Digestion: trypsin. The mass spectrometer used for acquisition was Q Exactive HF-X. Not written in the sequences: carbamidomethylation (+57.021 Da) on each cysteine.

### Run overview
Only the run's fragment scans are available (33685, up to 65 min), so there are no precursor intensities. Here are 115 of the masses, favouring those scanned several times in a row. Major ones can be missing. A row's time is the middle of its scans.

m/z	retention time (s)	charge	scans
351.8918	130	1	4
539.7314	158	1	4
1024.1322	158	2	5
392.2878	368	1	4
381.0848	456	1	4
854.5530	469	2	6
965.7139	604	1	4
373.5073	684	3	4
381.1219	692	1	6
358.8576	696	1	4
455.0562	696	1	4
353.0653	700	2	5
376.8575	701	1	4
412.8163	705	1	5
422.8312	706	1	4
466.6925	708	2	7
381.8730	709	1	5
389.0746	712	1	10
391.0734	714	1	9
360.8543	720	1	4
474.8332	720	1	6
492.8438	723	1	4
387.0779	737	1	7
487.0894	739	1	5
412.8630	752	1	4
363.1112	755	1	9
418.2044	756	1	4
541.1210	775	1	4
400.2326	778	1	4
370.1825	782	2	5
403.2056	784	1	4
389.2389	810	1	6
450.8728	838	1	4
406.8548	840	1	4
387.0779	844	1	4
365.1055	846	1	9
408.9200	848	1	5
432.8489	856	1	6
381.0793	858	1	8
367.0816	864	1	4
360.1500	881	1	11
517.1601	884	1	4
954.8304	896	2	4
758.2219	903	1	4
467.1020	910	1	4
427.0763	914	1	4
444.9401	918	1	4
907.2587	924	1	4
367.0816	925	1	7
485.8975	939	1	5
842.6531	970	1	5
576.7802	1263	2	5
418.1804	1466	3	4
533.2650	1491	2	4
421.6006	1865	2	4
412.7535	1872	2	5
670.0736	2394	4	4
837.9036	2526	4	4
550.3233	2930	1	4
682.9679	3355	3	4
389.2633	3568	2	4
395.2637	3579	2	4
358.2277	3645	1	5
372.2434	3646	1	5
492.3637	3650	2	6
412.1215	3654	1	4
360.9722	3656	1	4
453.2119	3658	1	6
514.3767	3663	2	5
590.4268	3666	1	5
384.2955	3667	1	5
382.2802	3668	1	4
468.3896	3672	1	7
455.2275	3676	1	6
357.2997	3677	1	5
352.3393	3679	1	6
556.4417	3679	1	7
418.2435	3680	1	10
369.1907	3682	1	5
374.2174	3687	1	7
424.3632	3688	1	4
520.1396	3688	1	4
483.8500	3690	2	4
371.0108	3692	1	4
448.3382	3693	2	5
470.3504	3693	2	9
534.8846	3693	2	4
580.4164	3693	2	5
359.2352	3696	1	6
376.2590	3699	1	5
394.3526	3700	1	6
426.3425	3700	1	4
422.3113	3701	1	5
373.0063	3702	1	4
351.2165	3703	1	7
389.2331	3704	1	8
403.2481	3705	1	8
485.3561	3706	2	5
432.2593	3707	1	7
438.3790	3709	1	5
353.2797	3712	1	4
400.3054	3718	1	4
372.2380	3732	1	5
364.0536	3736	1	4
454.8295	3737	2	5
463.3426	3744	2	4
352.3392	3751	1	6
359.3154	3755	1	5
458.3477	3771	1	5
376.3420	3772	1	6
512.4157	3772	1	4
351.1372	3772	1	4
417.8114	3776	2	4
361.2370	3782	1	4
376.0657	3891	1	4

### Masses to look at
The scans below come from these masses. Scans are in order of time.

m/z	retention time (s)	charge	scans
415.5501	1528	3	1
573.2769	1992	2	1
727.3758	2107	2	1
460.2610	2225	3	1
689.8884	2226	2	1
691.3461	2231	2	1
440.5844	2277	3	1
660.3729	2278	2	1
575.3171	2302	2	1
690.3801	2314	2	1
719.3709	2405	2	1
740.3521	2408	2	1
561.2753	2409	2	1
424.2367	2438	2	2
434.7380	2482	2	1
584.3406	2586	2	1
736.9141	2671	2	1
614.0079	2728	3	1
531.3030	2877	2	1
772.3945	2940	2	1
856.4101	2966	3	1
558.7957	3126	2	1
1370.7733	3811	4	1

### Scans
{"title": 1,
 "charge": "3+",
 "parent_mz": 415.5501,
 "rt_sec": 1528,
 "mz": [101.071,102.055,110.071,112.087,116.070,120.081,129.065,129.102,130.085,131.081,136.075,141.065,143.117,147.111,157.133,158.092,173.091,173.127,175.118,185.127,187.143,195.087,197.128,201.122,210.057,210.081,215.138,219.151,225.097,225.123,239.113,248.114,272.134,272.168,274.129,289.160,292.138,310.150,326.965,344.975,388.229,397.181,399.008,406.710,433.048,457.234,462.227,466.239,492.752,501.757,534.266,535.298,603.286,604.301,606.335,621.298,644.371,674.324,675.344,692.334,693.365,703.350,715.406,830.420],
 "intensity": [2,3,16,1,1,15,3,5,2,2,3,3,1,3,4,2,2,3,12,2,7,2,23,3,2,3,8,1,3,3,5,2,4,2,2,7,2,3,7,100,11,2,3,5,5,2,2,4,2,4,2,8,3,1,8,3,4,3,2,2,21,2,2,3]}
Ranked matches:
- ELATHSAFVNR (prob. 99%)
Interpreted peaks: 693.365 -> y_6, 110.071 -> imm. H, 120.081 -> imm. F, 175.118 -> y_1, 388.229 -> y_3, 215.138 -> a_2, 535.298 -> y_4, 606.335 -> y_5, 289.160 -> y_2, 406.710 -> y_7-H2O^2+, 501.757 -> y_9^2+, 272.134 -> y_2-NH3, 466.239 -> y_8^2+, 621.298 -> b_6-H2O, 225.123 -> b_2-H2O, 102.055 -> a_1, 830.420 -> y_7, 310.150 -> ATH internal, 158.092 -> y_1-NH3, 692.334 -> b_7-H2O, 492.752 -> y_9-H2O^2+, 457.234 -> y_8-H2O^2+, 534.266 -> b_5-H2O, 397.181 -> ATHS internal, 292.138 -> ATH-H2O internal, 112.087 -> imm. R-NH3

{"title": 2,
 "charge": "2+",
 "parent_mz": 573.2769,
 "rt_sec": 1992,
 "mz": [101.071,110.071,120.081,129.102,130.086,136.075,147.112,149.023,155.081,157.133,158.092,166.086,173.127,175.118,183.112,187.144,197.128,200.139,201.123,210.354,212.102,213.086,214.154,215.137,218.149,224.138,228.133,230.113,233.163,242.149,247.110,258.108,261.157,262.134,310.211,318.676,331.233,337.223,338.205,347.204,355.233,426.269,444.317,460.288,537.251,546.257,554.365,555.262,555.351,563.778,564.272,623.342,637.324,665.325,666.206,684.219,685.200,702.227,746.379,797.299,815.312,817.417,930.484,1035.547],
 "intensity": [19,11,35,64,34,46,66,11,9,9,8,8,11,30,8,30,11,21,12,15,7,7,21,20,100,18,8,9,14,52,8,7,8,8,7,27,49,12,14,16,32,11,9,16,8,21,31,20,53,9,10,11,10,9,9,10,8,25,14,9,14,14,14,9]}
Ranked matches:
- FCCSFLLAK (prob. 70%)
Interpreted peaks: 218.149 -> y_2, 147.112 -> y_1, 129.102 -> y_1-H2O, 331.233 -> y_3, 120.081 -> imm. F, 130.086 -> y_1-NH3, 200.139 -> y_2-H2O, 815.312 -> b_6, 201.123 -> y_2-NH3, 564.272 -> prec-H2O^2+, 684.219 -> b_5-H2O, 444.317 -> y_4

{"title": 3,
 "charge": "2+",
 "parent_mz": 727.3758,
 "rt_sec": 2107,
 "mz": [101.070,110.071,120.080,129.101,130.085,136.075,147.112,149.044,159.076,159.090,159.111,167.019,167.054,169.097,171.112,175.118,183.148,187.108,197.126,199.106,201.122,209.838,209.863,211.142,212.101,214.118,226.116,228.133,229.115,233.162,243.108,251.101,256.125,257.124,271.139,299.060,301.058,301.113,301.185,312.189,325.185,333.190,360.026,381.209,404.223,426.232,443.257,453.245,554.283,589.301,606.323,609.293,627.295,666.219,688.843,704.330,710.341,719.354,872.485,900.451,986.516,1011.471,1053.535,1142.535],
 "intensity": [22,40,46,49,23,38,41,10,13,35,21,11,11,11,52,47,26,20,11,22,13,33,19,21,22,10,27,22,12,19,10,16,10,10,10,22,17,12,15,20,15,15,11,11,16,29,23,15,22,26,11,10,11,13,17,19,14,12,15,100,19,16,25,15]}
Ranked matches:
- TPLNQPVDGQAWK (prob. 99%)
Interpreted peaks: 900.451 -> y_8, 171.112 -> a_2, 129.101 -> y_1-H2O, 147.112 -> y_1, 159.090 -> imm. W, 426.232 -> b_4, 589.301 -> y_5, 130.085 -> y_1-NH3, 101.070 -> imm. Q, 554.283 -> b_5, 199.106 -> b_2, 312.189 -> b_3, 704.330 -> y_6, 1011.471 -> y_9-NH3, 404.223 -> y_3, 333.190 -> y_2, 453.245 -> PLNQ internal, 325.185 -> PLN internal, 301.113 -> DGQ internal, 257.124 -> GQA internal

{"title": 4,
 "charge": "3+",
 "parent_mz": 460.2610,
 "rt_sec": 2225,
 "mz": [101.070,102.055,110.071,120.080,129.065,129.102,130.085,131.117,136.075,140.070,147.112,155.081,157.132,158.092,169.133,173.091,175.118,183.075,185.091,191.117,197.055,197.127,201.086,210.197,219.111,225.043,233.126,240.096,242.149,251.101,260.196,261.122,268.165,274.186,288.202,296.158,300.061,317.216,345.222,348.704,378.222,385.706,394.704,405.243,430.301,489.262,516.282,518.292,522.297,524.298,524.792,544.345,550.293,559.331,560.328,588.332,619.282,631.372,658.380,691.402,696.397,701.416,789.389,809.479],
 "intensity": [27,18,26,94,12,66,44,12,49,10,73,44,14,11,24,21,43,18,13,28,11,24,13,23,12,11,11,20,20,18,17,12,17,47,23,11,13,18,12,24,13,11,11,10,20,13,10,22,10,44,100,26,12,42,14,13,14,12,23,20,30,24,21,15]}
Ranked matches:
- EAIQQLHELGIK (prob. 99%)
Interpreted peaks: 524.792 -> y_9-NH3^2+, 147.112 -> y_1, 129.102 -> y_1-H2O, 524.298 -> y_9-H2O^2+, 130.085 -> y_1-NH3, 696.397 -> y_6, 101.070 -> imm. Q, 110.071 -> imm. H, 348.704 -> y_6^2+, 173.091 -> a_2, 430.301 -> y_4, 183.075 -> b_2-H2O, 102.055 -> a_1, 317.216 -> y_3, 260.196 -> y_2, 809.479 -> y_7, 201.086 -> b_2, 296.158 -> b_3-H2O, 405.243 -> y_7^2+

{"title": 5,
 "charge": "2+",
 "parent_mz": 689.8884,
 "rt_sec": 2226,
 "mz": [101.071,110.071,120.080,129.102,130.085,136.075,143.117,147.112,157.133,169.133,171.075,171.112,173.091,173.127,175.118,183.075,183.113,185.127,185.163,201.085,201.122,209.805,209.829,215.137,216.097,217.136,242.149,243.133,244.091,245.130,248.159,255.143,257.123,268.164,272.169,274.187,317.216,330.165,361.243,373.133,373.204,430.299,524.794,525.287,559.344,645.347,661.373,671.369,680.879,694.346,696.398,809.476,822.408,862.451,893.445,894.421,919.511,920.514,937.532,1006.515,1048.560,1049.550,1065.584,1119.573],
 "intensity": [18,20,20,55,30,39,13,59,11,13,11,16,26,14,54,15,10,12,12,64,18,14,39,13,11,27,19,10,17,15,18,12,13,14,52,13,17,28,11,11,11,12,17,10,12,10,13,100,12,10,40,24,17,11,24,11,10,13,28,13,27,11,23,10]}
Same neutral mass as scan 4, in a different charge state and at about the same time. Recurring here: scan 4's b_2, y_1, y_3, y_4, y_6 and y_7.
Ranked matches:
- EAIQQLHELGIK (prob. 99%)
Interpreted peaks: 201.085 -> b_2, 147.112 -> y_1, 129.102 -> y_1-H2O, 696.398 -> y_6, 130.085 -> y_1-NH3, 937.532 -> y_8, 1048.560 -> y_9-NH3, 173.091 -> a_2, 809.476 -> y_7, 1065.584 -> y_9, 110.071 -> imm. H, 101.071 -> imm. Q, 524.794 -> y_9-NH3^2+, 317.216 -> y_3, 183.075 -> b_2-H2O, 920.514 -> y_8-NH3, 430.299 -> y_4, 559.344 -> y_5, 680.879 -> prec-H2O^2+, 1119.573 -> b_10

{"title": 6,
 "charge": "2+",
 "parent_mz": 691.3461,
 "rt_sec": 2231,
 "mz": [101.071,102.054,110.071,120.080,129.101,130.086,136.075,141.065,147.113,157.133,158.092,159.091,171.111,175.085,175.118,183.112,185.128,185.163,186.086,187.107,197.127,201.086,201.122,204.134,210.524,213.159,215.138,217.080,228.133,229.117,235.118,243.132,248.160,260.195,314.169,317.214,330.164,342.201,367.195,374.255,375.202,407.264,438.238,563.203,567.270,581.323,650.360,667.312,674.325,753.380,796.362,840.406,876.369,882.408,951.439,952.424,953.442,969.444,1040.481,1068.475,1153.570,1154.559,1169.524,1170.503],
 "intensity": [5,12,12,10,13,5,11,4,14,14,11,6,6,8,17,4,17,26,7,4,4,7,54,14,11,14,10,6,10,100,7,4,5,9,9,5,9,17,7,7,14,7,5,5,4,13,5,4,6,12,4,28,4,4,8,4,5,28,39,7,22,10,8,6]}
Ranked matches:
- VEIAESGDSSFIK (prob. 99%)
Interpreted peaks: 229.117 -> b_2, 201.122 -> a_2, 1040.481 -> y_10, 840.406 -> y_8, 969.444 -> y_9, 1153.570 -> y_11, 185.128 -> IA internal, 342.201 -> b_3, 157.133 -> IA-CO internal, 147.113 -> y_1, 581.323 -> y_5, 129.101 -> y_1-H2O, 753.380 -> y_7, 102.054 -> imm. E, 120.080 -> imm. F, 215.138 -> EI-CO internal, 314.169 -> EIA internal, 260.195 -> y_2, 951.439 -> y_9-H2O, 201.086 -> AE internal, 407.264 -> y_3, 217.080 -> ES internal, 130.086 -> y_1-NH3, 243.132 -> EI internal, 952.424 -> y_9-NH3

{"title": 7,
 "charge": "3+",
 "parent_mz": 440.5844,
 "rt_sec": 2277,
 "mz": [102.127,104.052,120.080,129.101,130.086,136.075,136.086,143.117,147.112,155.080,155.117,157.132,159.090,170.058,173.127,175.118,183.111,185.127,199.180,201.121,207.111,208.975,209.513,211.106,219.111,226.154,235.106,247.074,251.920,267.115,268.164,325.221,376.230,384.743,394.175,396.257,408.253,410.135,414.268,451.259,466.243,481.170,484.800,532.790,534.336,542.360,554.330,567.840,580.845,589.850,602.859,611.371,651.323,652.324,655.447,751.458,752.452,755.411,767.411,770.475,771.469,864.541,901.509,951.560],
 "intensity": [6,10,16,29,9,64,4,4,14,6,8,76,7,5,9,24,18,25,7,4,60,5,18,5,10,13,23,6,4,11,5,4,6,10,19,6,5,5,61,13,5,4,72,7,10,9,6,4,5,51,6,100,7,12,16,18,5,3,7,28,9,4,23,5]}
Ranked matches:
- ALAYMDLKPGIK (prob. 99%)
Interpreted peaks: 157.132 -> a_2, 136.075 -> imm. Y, 414.268 -> y_4, 129.101 -> y_1-H2O, 770.475 -> y_7, 185.127 -> b_2, 901.509 -> y_8, 655.447 -> y_6, 147.112 -> y_1, 451.259 -> y_8^2+, 104.052 -> imm. M, 542.360 -> y_5, 130.086 -> y_1-NH3, 532.790 -> y_9^2+, 396.257 -> y_4-H2O, 268.164 -> PGI internal, 410.135 -> YMD internal, 752.452 -> y_7-H2O, 481.170 -> AYMD internal

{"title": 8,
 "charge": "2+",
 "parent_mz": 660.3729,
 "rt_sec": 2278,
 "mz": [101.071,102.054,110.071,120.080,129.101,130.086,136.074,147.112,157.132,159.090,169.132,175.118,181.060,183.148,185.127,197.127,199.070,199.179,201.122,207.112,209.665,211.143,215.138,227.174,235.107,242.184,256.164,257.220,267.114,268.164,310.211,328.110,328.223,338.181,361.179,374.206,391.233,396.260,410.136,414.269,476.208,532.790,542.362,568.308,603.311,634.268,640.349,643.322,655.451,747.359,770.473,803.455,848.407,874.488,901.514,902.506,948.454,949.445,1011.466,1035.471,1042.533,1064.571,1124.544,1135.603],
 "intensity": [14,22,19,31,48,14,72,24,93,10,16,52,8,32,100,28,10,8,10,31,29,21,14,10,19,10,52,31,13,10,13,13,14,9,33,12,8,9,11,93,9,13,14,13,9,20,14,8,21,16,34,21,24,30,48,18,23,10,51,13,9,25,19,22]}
Same neutral mass as scan 7, at another charge and at about the same time. Recurring here: scan 7's b_2, y_1, y_4, y_5, y_6, y_7, y_8 and y_9^2+.
Ranked matches:
- ALAYMDLKPGIK (prob. 99%)
Interpreted peaks: 185.127 -> b_2, 414.269 -> y_4, 157.132 -> a_2, 136.074 -> imm. Y, 256.164 -> b_3, 129.101 -> y_1-H2O, 901.514 -> y_8, 770.473 -> y_7, 207.112 -> AY-CO internal, 1064.571 -> y_9, 147.112 -> y_1, 1135.603 -> y_10, 655.451 -> y_6, 235.107 -> AY internal, 130.086 -> y_1-NH3, 542.362 -> y_5, 328.223 -> y_6^2+, 568.308 -> y_10^2+, 532.790 -> y_9^2+, 410.136 -> YMD internal, 268.164 -> PGI internal, 242.184 -> y_2-H2O, 1042.533 -> b_10-H2O, 396.260 -> y_4-H2O

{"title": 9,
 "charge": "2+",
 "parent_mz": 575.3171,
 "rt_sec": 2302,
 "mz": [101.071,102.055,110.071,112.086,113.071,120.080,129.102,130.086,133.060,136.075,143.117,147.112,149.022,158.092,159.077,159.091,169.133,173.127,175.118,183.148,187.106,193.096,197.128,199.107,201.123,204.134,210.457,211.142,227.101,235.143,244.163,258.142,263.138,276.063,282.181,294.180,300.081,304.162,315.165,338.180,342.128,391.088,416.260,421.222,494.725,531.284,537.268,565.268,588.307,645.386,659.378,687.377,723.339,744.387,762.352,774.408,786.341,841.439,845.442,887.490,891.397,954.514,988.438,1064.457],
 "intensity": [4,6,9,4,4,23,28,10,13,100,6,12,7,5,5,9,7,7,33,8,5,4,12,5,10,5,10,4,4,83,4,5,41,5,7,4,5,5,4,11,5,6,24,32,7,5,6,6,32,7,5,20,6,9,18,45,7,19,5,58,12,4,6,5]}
Ranked matches:
- YVLSVGDAVAR (prob. 99%)
Interpreted peaks: 136.075 -> imm. Y, 235.143 -> a_2, 887.490 -> y_9, 774.408 -> y_8, 263.138 -> b_2, 175.118 -> y_1, 588.307 -> y_6, 416.260 -> y_4, 687.377 -> y_7, 201.123 -> LS internal, 173.127 -> LS-CO internal, 531.284 -> y_5, 187.106 -> SV internal, 158.092 -> y_1-NH3, 112.086 -> imm. R-NH3

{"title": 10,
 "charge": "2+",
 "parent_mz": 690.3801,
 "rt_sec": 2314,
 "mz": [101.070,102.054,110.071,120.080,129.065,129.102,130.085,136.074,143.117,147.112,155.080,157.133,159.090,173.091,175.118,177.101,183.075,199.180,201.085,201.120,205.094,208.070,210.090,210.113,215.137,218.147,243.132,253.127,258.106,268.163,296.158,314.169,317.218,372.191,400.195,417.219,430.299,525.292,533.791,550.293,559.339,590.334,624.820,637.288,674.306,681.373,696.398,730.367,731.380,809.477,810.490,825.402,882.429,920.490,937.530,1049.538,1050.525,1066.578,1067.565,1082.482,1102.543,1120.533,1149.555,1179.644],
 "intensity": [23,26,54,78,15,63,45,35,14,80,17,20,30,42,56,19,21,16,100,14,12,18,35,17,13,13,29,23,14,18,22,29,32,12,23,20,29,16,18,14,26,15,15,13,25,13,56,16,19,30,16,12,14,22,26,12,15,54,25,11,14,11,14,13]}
Relative to scan 5, the neutral mass is about 0.98 Da heavier. Recurring here: that scan's b_2, y_1, y_3, y_4, y_5, y_6, y_7 and y_8. Shifted by that mass: that scan's y_9 to 1066.578.
Ranked matches:
- EAIQ(deam)QLHELGIK (prob. 85%)
- EAIQQ(deam)LHELGIK (prob. 15%)
Interpreted peaks (best match): 201.085 -> b_2, 147.112 -> y_1, 129.102 -> y_1-H2O, 696.398 -> y_6, 1066.578 -> y_9, 110.071 -> imm. H, 130.085 -> y_1-NH3, 173.091 -> a_2, 317.218 -> y_3, 809.477 -> y_7, 243.132 -> IQ(deam) internal, 314.169 -> b_3, 430.299 -> y_4, 102.054 -> a_1, 937.530 -> y_8, 559.339 -> y_5, 101.070 -> imm. Q, 296.158 -> b_3-H2O, 183.075 -> b_2-H2O, 533.791 -> y_9^2+, 590.334 -> y_10^2+, 1102.543 -> b_10-H2O, 258.106 -> Q(deam)Q internal, 215.137 -> IQ(deam)-CO internal, 681.373 -> prec-H2O^2+

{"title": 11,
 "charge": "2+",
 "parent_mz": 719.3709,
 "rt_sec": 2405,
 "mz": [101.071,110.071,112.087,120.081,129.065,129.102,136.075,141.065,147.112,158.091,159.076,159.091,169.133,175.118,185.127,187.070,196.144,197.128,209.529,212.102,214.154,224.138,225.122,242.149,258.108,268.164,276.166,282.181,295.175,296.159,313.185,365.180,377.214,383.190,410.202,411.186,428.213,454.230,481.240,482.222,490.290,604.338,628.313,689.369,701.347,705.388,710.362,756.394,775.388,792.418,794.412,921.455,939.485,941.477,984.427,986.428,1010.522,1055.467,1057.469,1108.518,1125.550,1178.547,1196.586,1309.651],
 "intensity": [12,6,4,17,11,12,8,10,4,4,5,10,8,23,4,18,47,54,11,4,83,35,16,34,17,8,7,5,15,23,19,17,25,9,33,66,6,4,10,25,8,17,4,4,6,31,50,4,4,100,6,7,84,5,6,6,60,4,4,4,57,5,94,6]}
Ranked matches:
- QLADAFSTNITTR (prob. 99%)
Interpreted peaks: 792.418 -> y_7, 1196.586 -> y_11, 939.485 -> y_8, 214.154 -> a_2, 411.186 -> b_4-NH3, 1010.522 -> y_9, 1125.550 -> y_10, 710.362 -> prec-H2O^2+, 224.138 -> b_2-H2O, 242.149 -> b_2, 410.202 -> b_4-H2O, 705.388 -> y_6, 482.222 -> b_5-NH3, 377.214 -> y_3, 296.159 -> b_3-NH3, 175.118 -> y_1, 313.185 -> b_3, 187.070 -> AD internal, 258.108 -> ADA internal, 120.081 -> imm. F, 604.338 -> y_5, 225.122 -> b_2-NH3, 295.175 -> b_3-H2O, 101.071 -> a_1, 481.240 -> b_5-H2O, 276.166 -> y_2, 428.213 -> b_4, 159.076 -> AD-CO internal, 775.388 -> y_7-NH3, 185.127 -> LA internal, 628.313 -> b_6-H2O, 1108.518 -> y_10-NH3, 158.091 -> y_1-NH3, 112.087 -> imm. R-NH3

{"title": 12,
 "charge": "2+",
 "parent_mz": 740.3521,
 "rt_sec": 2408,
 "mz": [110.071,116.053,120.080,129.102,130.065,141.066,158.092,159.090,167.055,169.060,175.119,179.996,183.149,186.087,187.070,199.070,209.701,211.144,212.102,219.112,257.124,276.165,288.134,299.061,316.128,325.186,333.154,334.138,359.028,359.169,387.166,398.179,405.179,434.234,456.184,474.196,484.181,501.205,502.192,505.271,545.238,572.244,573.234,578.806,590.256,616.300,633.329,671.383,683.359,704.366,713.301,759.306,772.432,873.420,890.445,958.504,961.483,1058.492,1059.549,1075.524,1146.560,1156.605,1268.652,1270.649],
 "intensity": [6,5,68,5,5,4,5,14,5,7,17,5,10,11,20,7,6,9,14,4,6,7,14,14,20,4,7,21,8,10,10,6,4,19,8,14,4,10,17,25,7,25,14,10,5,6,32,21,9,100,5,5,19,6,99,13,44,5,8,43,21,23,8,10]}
Ranked matches:
- EGFANAWAQAGTTR (prob. 99%)
Interpreted peaks: 704.366 -> y_7, 890.445 -> y_8, 120.080 -> imm. F, 961.483 -> y_9, 1075.524 -> y_10, 633.329 -> y_6, 572.244 -> b_6-H2O, 505.271 -> y_5, 334.138 -> b_3, 1146.560 -> y_11, 187.070 -> b_2, 316.128 -> b_3-H2O, 434.234 -> y_4, 502.192 -> b_5-NH3, 175.119 -> y_1, 159.090 -> imm. W, 186.087 -> AN internal, 387.166 -> b_4-H2O, 501.205 -> b_5-H2O, 333.154 -> FAN internal, 276.165 -> y_2, 169.060 -> b_2-H2O, 616.300 -> y_6-NH3, 257.124 -> ANA internal, 873.420 -> y_8-NH3, 590.256 -> b_6, 158.092 -> y_1-NH3, 1058.492 -> y_10-NH3, 759.306 -> b_7-NH3, 405.179 -> b_4, 219.112 -> FA internal

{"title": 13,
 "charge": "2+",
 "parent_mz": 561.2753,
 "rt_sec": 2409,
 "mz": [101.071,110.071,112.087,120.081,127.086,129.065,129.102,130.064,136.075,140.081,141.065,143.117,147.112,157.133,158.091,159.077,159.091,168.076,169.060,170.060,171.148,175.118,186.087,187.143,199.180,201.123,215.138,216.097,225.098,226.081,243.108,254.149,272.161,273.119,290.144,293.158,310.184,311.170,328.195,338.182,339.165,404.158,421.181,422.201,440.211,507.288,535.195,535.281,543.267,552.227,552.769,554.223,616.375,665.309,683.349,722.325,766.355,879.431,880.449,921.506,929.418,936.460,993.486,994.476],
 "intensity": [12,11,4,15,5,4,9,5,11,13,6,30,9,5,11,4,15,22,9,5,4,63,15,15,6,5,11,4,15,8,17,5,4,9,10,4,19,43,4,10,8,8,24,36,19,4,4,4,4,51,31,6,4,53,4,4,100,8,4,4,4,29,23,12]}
Ranked matches:
- QGGITLMMDR (prob. 99%)
Interpreted peaks: 766.355 -> y_6, 175.118 -> y_1, 665.309 -> y_5, 552.227 -> y_4, 936.460 -> y_8, 421.181 -> y_3, 993.486 -> y_9, 168.076 -> b_2-H2O, 440.211 -> b_5-NH3, 243.108 -> b_3, 186.087 -> b_2, 187.143 -> IT-CO internal, 225.098 -> b_3-H2O, 101.071 -> a_1, 158.091 -> a_2, 215.138 -> IT internal, 290.144 -> y_2, 338.182 -> b_4-H2O, 169.060 -> b_2-NH3, 273.119 -> y_2-NH3, 879.431 -> y_7, 404.158 -> y_3-NH3, 226.081 -> b_3-NH3, 339.165 -> b_4-NH3, 254.149 -> GIT-H2O internal, 272.161 -> GIT internal, 535.195 -> y_4-NH3, 683.349 -> b_7-H2O, 929.418 -> b_9-H2O, 112.087 -> imm. R-NH3

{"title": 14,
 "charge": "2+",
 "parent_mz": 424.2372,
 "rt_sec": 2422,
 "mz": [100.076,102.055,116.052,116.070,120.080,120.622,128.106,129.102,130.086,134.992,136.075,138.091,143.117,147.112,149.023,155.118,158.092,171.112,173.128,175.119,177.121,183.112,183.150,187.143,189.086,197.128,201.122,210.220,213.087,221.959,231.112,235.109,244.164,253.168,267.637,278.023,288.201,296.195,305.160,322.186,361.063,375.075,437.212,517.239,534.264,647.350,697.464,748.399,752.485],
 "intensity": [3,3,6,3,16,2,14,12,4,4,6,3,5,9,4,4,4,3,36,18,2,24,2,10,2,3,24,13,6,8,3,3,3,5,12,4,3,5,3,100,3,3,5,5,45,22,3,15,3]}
Ranked matches:
- VTLPDFR (prob. 99%)
Interpreted peaks: 322.186 -> y_2, 534.264 -> y_4, 173.128 -> a_2, 201.122 -> b_2, 183.112 -> b_2-H2O, 647.350 -> y_5, 175.119 -> y_1, 120.080 -> imm. F, 748.399 -> y_6, 267.637 -> y_4^2+, 213.087 -> PD internal, 517.239 -> y_4-NH3, 437.212 -> y_3, 296.195 -> b_3-H2O, 158.092 -> y_1-NH3, 305.160 -> y_2-NH3

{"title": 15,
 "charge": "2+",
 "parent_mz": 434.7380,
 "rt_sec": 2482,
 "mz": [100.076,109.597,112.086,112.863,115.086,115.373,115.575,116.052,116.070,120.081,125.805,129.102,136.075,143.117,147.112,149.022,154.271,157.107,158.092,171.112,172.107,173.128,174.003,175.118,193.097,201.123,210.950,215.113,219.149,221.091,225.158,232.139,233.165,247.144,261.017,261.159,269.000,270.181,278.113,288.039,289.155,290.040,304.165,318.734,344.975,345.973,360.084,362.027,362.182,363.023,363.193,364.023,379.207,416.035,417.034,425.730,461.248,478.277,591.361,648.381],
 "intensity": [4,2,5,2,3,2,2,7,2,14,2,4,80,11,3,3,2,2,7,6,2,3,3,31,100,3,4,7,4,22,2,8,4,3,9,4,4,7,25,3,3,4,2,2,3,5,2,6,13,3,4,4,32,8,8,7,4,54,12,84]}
Ranked matches:
- GYGLVFGR (prob. 99%)
Interpreted peaks: 193.097 -> a_2, 648.381 -> y_6, 136.075 -> imm. Y, 478.277 -> y_4, 379.207 -> y_3, 175.118 -> y_1, 278.113 -> b_3, 221.091 -> b_2, 120.081 -> imm. F, 362.182 -> y_3-NH3, 591.361 -> y_5, 143.117 -> GL-CO internal, 232.139 -> y_2, 215.113 -> y_2-NH3, 270.181 -> GLV internal, 158.092 -> y_1-NH3, 425.730 -> prec-H2O^2+, 171.112 -> GL internal, 112.086 -> imm. R-NH3, 219.149 -> VF-CO internal, 461.248 -> y_4-NH3, 247.144 -> VF internal, 157.107 -> y_1-H2O, 304.165 -> VFG internal

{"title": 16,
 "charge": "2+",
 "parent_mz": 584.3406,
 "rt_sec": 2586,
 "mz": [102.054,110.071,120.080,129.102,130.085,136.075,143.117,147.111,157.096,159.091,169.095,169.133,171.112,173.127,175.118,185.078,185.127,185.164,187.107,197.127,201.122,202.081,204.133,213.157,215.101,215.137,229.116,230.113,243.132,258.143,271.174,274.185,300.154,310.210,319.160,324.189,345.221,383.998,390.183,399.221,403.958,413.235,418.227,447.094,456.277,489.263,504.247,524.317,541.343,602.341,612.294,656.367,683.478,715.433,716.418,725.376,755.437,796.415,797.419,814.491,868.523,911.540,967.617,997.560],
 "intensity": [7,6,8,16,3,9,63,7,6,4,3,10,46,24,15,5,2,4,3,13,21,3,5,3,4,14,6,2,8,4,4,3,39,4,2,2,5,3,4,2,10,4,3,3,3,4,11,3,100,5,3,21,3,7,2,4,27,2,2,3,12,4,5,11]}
Ranked matches:
- GIEIVDPVAVR (prob. 99%)
Interpreted peaks: 541.343 -> y_5, 143.117 -> a_2, 171.112 -> b_2, 300.154 -> b_3, 755.437 -> y_7, 656.367 -> y_6, 175.118 -> y_1, 215.137 -> IE-CO internal, 197.127 -> PV internal, 868.523 -> y_8, 997.560 -> y_9, 169.133 -> PV-CO internal, 243.132 -> IE internal, 102.054 -> imm. E, 345.221 -> y_3, 185.164 -> IV-CO internal, 413.235 -> b_4, 271.174 -> y_5^2+, 215.101 -> VD internal, 274.185 -> y_2, 213.157 -> IV internal, 187.107 -> VD-CO internal, 524.317 -> y_5-NH3

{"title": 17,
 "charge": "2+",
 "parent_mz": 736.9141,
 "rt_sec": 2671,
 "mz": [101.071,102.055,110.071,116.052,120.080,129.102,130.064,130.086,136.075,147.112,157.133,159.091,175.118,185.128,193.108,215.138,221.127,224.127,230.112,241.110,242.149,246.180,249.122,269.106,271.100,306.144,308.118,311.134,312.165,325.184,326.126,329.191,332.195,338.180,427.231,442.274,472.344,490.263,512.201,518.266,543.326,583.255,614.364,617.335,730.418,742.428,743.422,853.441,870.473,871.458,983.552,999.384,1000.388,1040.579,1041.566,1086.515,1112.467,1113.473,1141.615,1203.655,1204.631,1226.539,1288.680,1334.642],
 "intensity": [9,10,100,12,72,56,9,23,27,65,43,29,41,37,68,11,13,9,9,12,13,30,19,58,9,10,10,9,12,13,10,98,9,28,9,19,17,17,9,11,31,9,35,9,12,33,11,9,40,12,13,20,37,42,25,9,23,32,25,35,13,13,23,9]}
Ranked matches:
- AIFTGLQQATLPGR (prob. 99%)
Interpreted peaks: 329.191 -> y_3, 120.080 -> imm. F, 157.133 -> a_2, 1040.579 -> y_10, 175.118 -> y_1, 870.473 -> y_8, 185.128 -> b_2, 614.364 -> y_6, 543.326 -> y_5, 1141.615 -> y_11, 1288.680 -> y_12, 442.274 -> y_4, 490.263 -> b_5, 983.552 -> y_9, 312.165 -> y_3-NH3, 306.144 -> FTG internal, 101.071 -> imm. Q, 427.231 -> y_8-NH3^2+, 332.195 -> b_3, 853.441 -> y_8-NH3

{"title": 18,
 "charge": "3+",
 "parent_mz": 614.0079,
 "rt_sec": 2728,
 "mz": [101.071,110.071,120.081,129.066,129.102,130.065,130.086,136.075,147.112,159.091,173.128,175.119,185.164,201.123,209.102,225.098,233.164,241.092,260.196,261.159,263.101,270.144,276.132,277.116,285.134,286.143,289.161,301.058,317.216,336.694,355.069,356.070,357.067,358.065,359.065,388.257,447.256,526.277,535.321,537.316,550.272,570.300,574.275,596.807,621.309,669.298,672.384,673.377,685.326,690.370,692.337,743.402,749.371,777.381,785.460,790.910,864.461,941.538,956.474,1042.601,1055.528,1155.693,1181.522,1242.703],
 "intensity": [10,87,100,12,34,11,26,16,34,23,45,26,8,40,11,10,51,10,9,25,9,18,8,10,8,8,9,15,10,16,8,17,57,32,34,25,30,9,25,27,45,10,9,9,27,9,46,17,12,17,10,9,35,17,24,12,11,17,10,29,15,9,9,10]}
Ranked matches:
- IFEAHSITGVIHFAGLK (prob. 99%)
Interpreted peaks: 120.081 -> imm. F, 110.071 -> imm. H, 233.164 -> a_2, 672.384 -> y_6, 173.128 -> SI-CO internal, 201.123 -> SI internal, 129.102 -> y_1-H2O, 147.112 -> y_1, 1042.601 -> y_10, 130.086 -> y_1-NH3, 261.159 -> b_2, 535.321 -> y_5, 388.257 -> y_4, 785.460 -> y_7, 941.538 -> y_9, 336.694 -> y_6^2+, 790.910 -> b_15^2+, 129.066 -> AG internal, 685.326 -> b_6, 209.102 -> AH internal, 317.216 -> y_3, 1242.703 -> y_12, 101.071 -> AG-CO internal, 956.474 -> b_9, 277.116 -> FE internal, 225.098 -> HS internal, 260.196 -> y_2, 1155.693 -> y_11, 276.132 -> FAG internal, 285.134 -> HF internal

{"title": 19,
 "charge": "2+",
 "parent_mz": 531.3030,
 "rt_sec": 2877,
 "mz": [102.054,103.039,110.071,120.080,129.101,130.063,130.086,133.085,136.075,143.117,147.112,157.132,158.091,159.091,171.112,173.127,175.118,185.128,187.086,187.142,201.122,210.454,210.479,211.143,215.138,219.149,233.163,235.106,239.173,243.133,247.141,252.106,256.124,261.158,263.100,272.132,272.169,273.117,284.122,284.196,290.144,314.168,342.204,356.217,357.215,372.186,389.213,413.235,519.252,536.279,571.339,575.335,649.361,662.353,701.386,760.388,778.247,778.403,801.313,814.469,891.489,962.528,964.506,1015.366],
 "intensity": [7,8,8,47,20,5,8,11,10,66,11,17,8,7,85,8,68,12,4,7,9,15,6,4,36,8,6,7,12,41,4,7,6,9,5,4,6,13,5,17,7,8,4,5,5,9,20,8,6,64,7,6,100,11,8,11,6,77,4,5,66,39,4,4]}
Ranked matches:
- VALELFVDR (prob. 99%)
Interpreted peaks: 649.361 -> y_5, 171.112 -> b_2, 778.403 -> y_6, 175.118 -> y_1, 891.489 -> y_7, 143.117 -> a_2, 536.279 -> y_4, 120.080 -> imm. F, 243.133 -> LE internal, 962.528 -> y_8, 215.138 -> LE-CO internal, 389.213 -> y_3, 284.196 -> b_3, 157.132 -> AL-CO internal, 273.117 -> y_2-NH3, 185.128 -> AL internal, 760.388 -> y_6-H2O, 261.158 -> LF internal, 372.186 -> y_3-NH3, 158.091 -> y_1-NH3, 314.168 -> ALE internal, 413.235 -> b_4, 219.149 -> FV-CO internal, 102.054 -> imm. E, 290.144 -> y_2, 519.252 -> y_4-NH3, 233.163 -> LF-CO internal, 356.217 -> LEL internal, 272.132 -> y_2-H2O, 247.141 -> FV internal

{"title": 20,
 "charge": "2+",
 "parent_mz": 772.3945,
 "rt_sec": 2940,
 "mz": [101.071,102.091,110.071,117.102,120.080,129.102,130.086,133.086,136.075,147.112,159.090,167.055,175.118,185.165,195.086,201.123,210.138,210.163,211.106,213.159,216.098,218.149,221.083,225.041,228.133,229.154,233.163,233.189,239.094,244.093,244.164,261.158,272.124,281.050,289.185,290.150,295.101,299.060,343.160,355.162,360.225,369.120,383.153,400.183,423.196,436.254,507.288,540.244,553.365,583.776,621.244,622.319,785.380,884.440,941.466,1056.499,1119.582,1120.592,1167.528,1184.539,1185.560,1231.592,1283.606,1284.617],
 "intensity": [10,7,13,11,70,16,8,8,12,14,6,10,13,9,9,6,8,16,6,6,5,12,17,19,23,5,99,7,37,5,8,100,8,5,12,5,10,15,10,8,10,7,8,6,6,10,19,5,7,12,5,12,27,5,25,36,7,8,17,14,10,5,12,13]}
Ranked matches:
- FLVQDGVYDAFAAK (prob. 99%)
Interpreted peaks: 261.158 -> b_2, 233.163 -> a_2, 120.080 -> imm. F, 1056.499 -> y_10, 785.380 -> y_7, 941.466 -> y_9, 228.133 -> VQ internal, 507.288 -> y_5, 1167.528 -> y_11-NH3, 129.102 -> y_1-H2O, 147.112 -> y_1, 1184.539 -> y_11, 1284.617 -> y_12 M+1, 1283.606 -> y_12, 218.149 -> y_2, 289.185 -> y_3, 583.776 -> y_11-H2O^2+, 136.075 -> imm. Y, 622.319 -> y_6, 343.160 -> VQD internal, 360.225 -> b_3, 436.254 -> y_4, 101.071 -> imm. Q, 185.165 -> LV-CO internal, 272.124 -> DGV internal, 130.086 -> y_1-NH3, 213.159 -> LV internal, 201.123 -> y_2-NH3, 244.093 -> QD internal, 290.150 -> AFA internal, 884.440 -> y_8, 216.098 -> QD-CO internal

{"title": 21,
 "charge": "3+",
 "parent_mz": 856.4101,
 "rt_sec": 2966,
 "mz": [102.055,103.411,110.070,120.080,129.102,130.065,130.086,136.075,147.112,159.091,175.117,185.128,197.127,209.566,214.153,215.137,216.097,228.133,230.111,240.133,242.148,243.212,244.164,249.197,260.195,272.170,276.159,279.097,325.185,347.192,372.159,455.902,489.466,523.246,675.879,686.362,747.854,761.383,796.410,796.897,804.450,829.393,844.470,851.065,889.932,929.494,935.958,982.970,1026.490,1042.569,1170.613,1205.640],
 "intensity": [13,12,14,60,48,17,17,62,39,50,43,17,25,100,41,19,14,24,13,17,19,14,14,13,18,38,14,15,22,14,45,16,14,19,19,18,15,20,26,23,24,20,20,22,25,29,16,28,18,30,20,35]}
Ranked matches:
- QIM(ox)QSWADAEWYLSRPELAEK (prob. 80%)
- QIM(ox)QSWADAEWYLSRPQ(deam)LAEK (prob. 10%)
Interpreted peaks (best match): 136.075 -> imm. Y, 159.091 -> imm. W, 129.102 -> y_1-H2O, 372.159 -> b_3-NH3, 214.153 -> a_2, 147.112 -> y_1, 1205.640 -> y_10, 1042.569 -> y_9, 929.494 -> y_8, 796.410 -> y_13^2+, 325.185 -> b_3-CH4SO, 242.148 -> b_2, 686.362 -> y_6, 130.065 -> y_2-NH3^2+, 130.086 -> y_1-NH3, 347.192 -> y_3, 276.159 -> y_2, 102.055 -> imm. E

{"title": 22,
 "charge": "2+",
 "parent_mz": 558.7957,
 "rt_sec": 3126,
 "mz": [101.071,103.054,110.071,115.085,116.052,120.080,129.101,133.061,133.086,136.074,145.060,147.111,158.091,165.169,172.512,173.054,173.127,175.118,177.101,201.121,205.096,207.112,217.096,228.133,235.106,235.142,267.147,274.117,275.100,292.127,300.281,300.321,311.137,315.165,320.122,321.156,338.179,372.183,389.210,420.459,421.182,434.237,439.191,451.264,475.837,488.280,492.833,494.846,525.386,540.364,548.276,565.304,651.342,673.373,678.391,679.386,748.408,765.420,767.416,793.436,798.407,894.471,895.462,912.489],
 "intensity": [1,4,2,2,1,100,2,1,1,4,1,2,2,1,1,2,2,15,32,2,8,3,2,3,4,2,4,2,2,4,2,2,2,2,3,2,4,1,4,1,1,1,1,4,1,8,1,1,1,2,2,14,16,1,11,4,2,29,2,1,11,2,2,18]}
Ranked matches:
- GFFSLNLYR (prob. 99%)
Interpreted peaks: 120.080 -> imm. F, 177.101 -> a_2, 765.420 -> y_6, 912.489 -> y_7, 175.118 -> y_1, 565.304 -> y_4, 678.391 -> y_5, 205.096 -> b_2, 338.179 -> y_2, 235.106 -> FS internal, 136.074 -> imm. Y, 451.264 -> y_3, 207.112 -> FS-CO internal, 228.133 -> LN internal, 548.276 -> y_4-NH3, 895.462 -> y_7-NH3, 158.091 -> y_1-NH3, 894.471 -> y_7-H2O, 321.156 -> y_2-NH3, 315.165 -> SLN internal, 201.121 -> SL internal, 173.127 -> SL-CO internal, 217.096 -> FS-H2O internal, 421.182 -> b_4-H2O, 439.191 -> b_4, 434.237 -> y_3-NH3

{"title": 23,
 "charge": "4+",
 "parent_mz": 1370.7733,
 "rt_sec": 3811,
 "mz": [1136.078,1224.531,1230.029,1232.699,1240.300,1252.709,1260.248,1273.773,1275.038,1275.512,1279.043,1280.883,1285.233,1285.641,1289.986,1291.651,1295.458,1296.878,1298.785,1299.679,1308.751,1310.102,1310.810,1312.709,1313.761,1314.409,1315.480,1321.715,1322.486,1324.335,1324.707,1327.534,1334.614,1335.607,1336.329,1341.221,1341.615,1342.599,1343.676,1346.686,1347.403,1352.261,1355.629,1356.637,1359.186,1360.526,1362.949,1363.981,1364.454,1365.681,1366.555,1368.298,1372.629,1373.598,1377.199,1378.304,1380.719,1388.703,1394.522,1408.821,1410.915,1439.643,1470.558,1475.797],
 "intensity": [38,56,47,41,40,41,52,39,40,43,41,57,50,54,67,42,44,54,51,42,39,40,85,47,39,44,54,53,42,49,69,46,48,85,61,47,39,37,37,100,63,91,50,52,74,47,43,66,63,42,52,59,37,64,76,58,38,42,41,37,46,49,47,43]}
Ranked matches: no confident match

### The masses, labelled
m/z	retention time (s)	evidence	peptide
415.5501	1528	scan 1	ELATHSAFVNR
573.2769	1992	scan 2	FCCSFLLAK (uncertain)
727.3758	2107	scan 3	TPLNQPVDGQAWK
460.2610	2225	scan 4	EAIQQLHELGIK
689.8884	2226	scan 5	EAIQQLHELGIK
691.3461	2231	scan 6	VEIAESGDSSFIK
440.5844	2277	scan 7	ALAYMDLKPGIK
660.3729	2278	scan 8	ALAYMDLKPGIK
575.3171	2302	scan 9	YVLSVGDAVAR
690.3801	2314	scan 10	EAIQ(deam)QLHELGIK (site uncertain)
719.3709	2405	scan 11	QLADAFSTNITTR
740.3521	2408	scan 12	EGFANAWAQAGTTR
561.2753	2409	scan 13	QGGITLMMDR
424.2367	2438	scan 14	VTLPDFR
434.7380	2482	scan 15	GYGLVFGR
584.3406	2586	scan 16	GIEIVDPVAVR
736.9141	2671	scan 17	AIFTGLQQATLPGR
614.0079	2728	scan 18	IFEAHSITGVIHFAGLK
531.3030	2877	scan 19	VALELFVDR
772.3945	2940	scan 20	FLVQDGVYDAFAAK
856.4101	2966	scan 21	QIM(ox)QSWADAEWYLSRPELAEK (uncertain)
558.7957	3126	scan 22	GFFSLNLYR
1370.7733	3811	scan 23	no label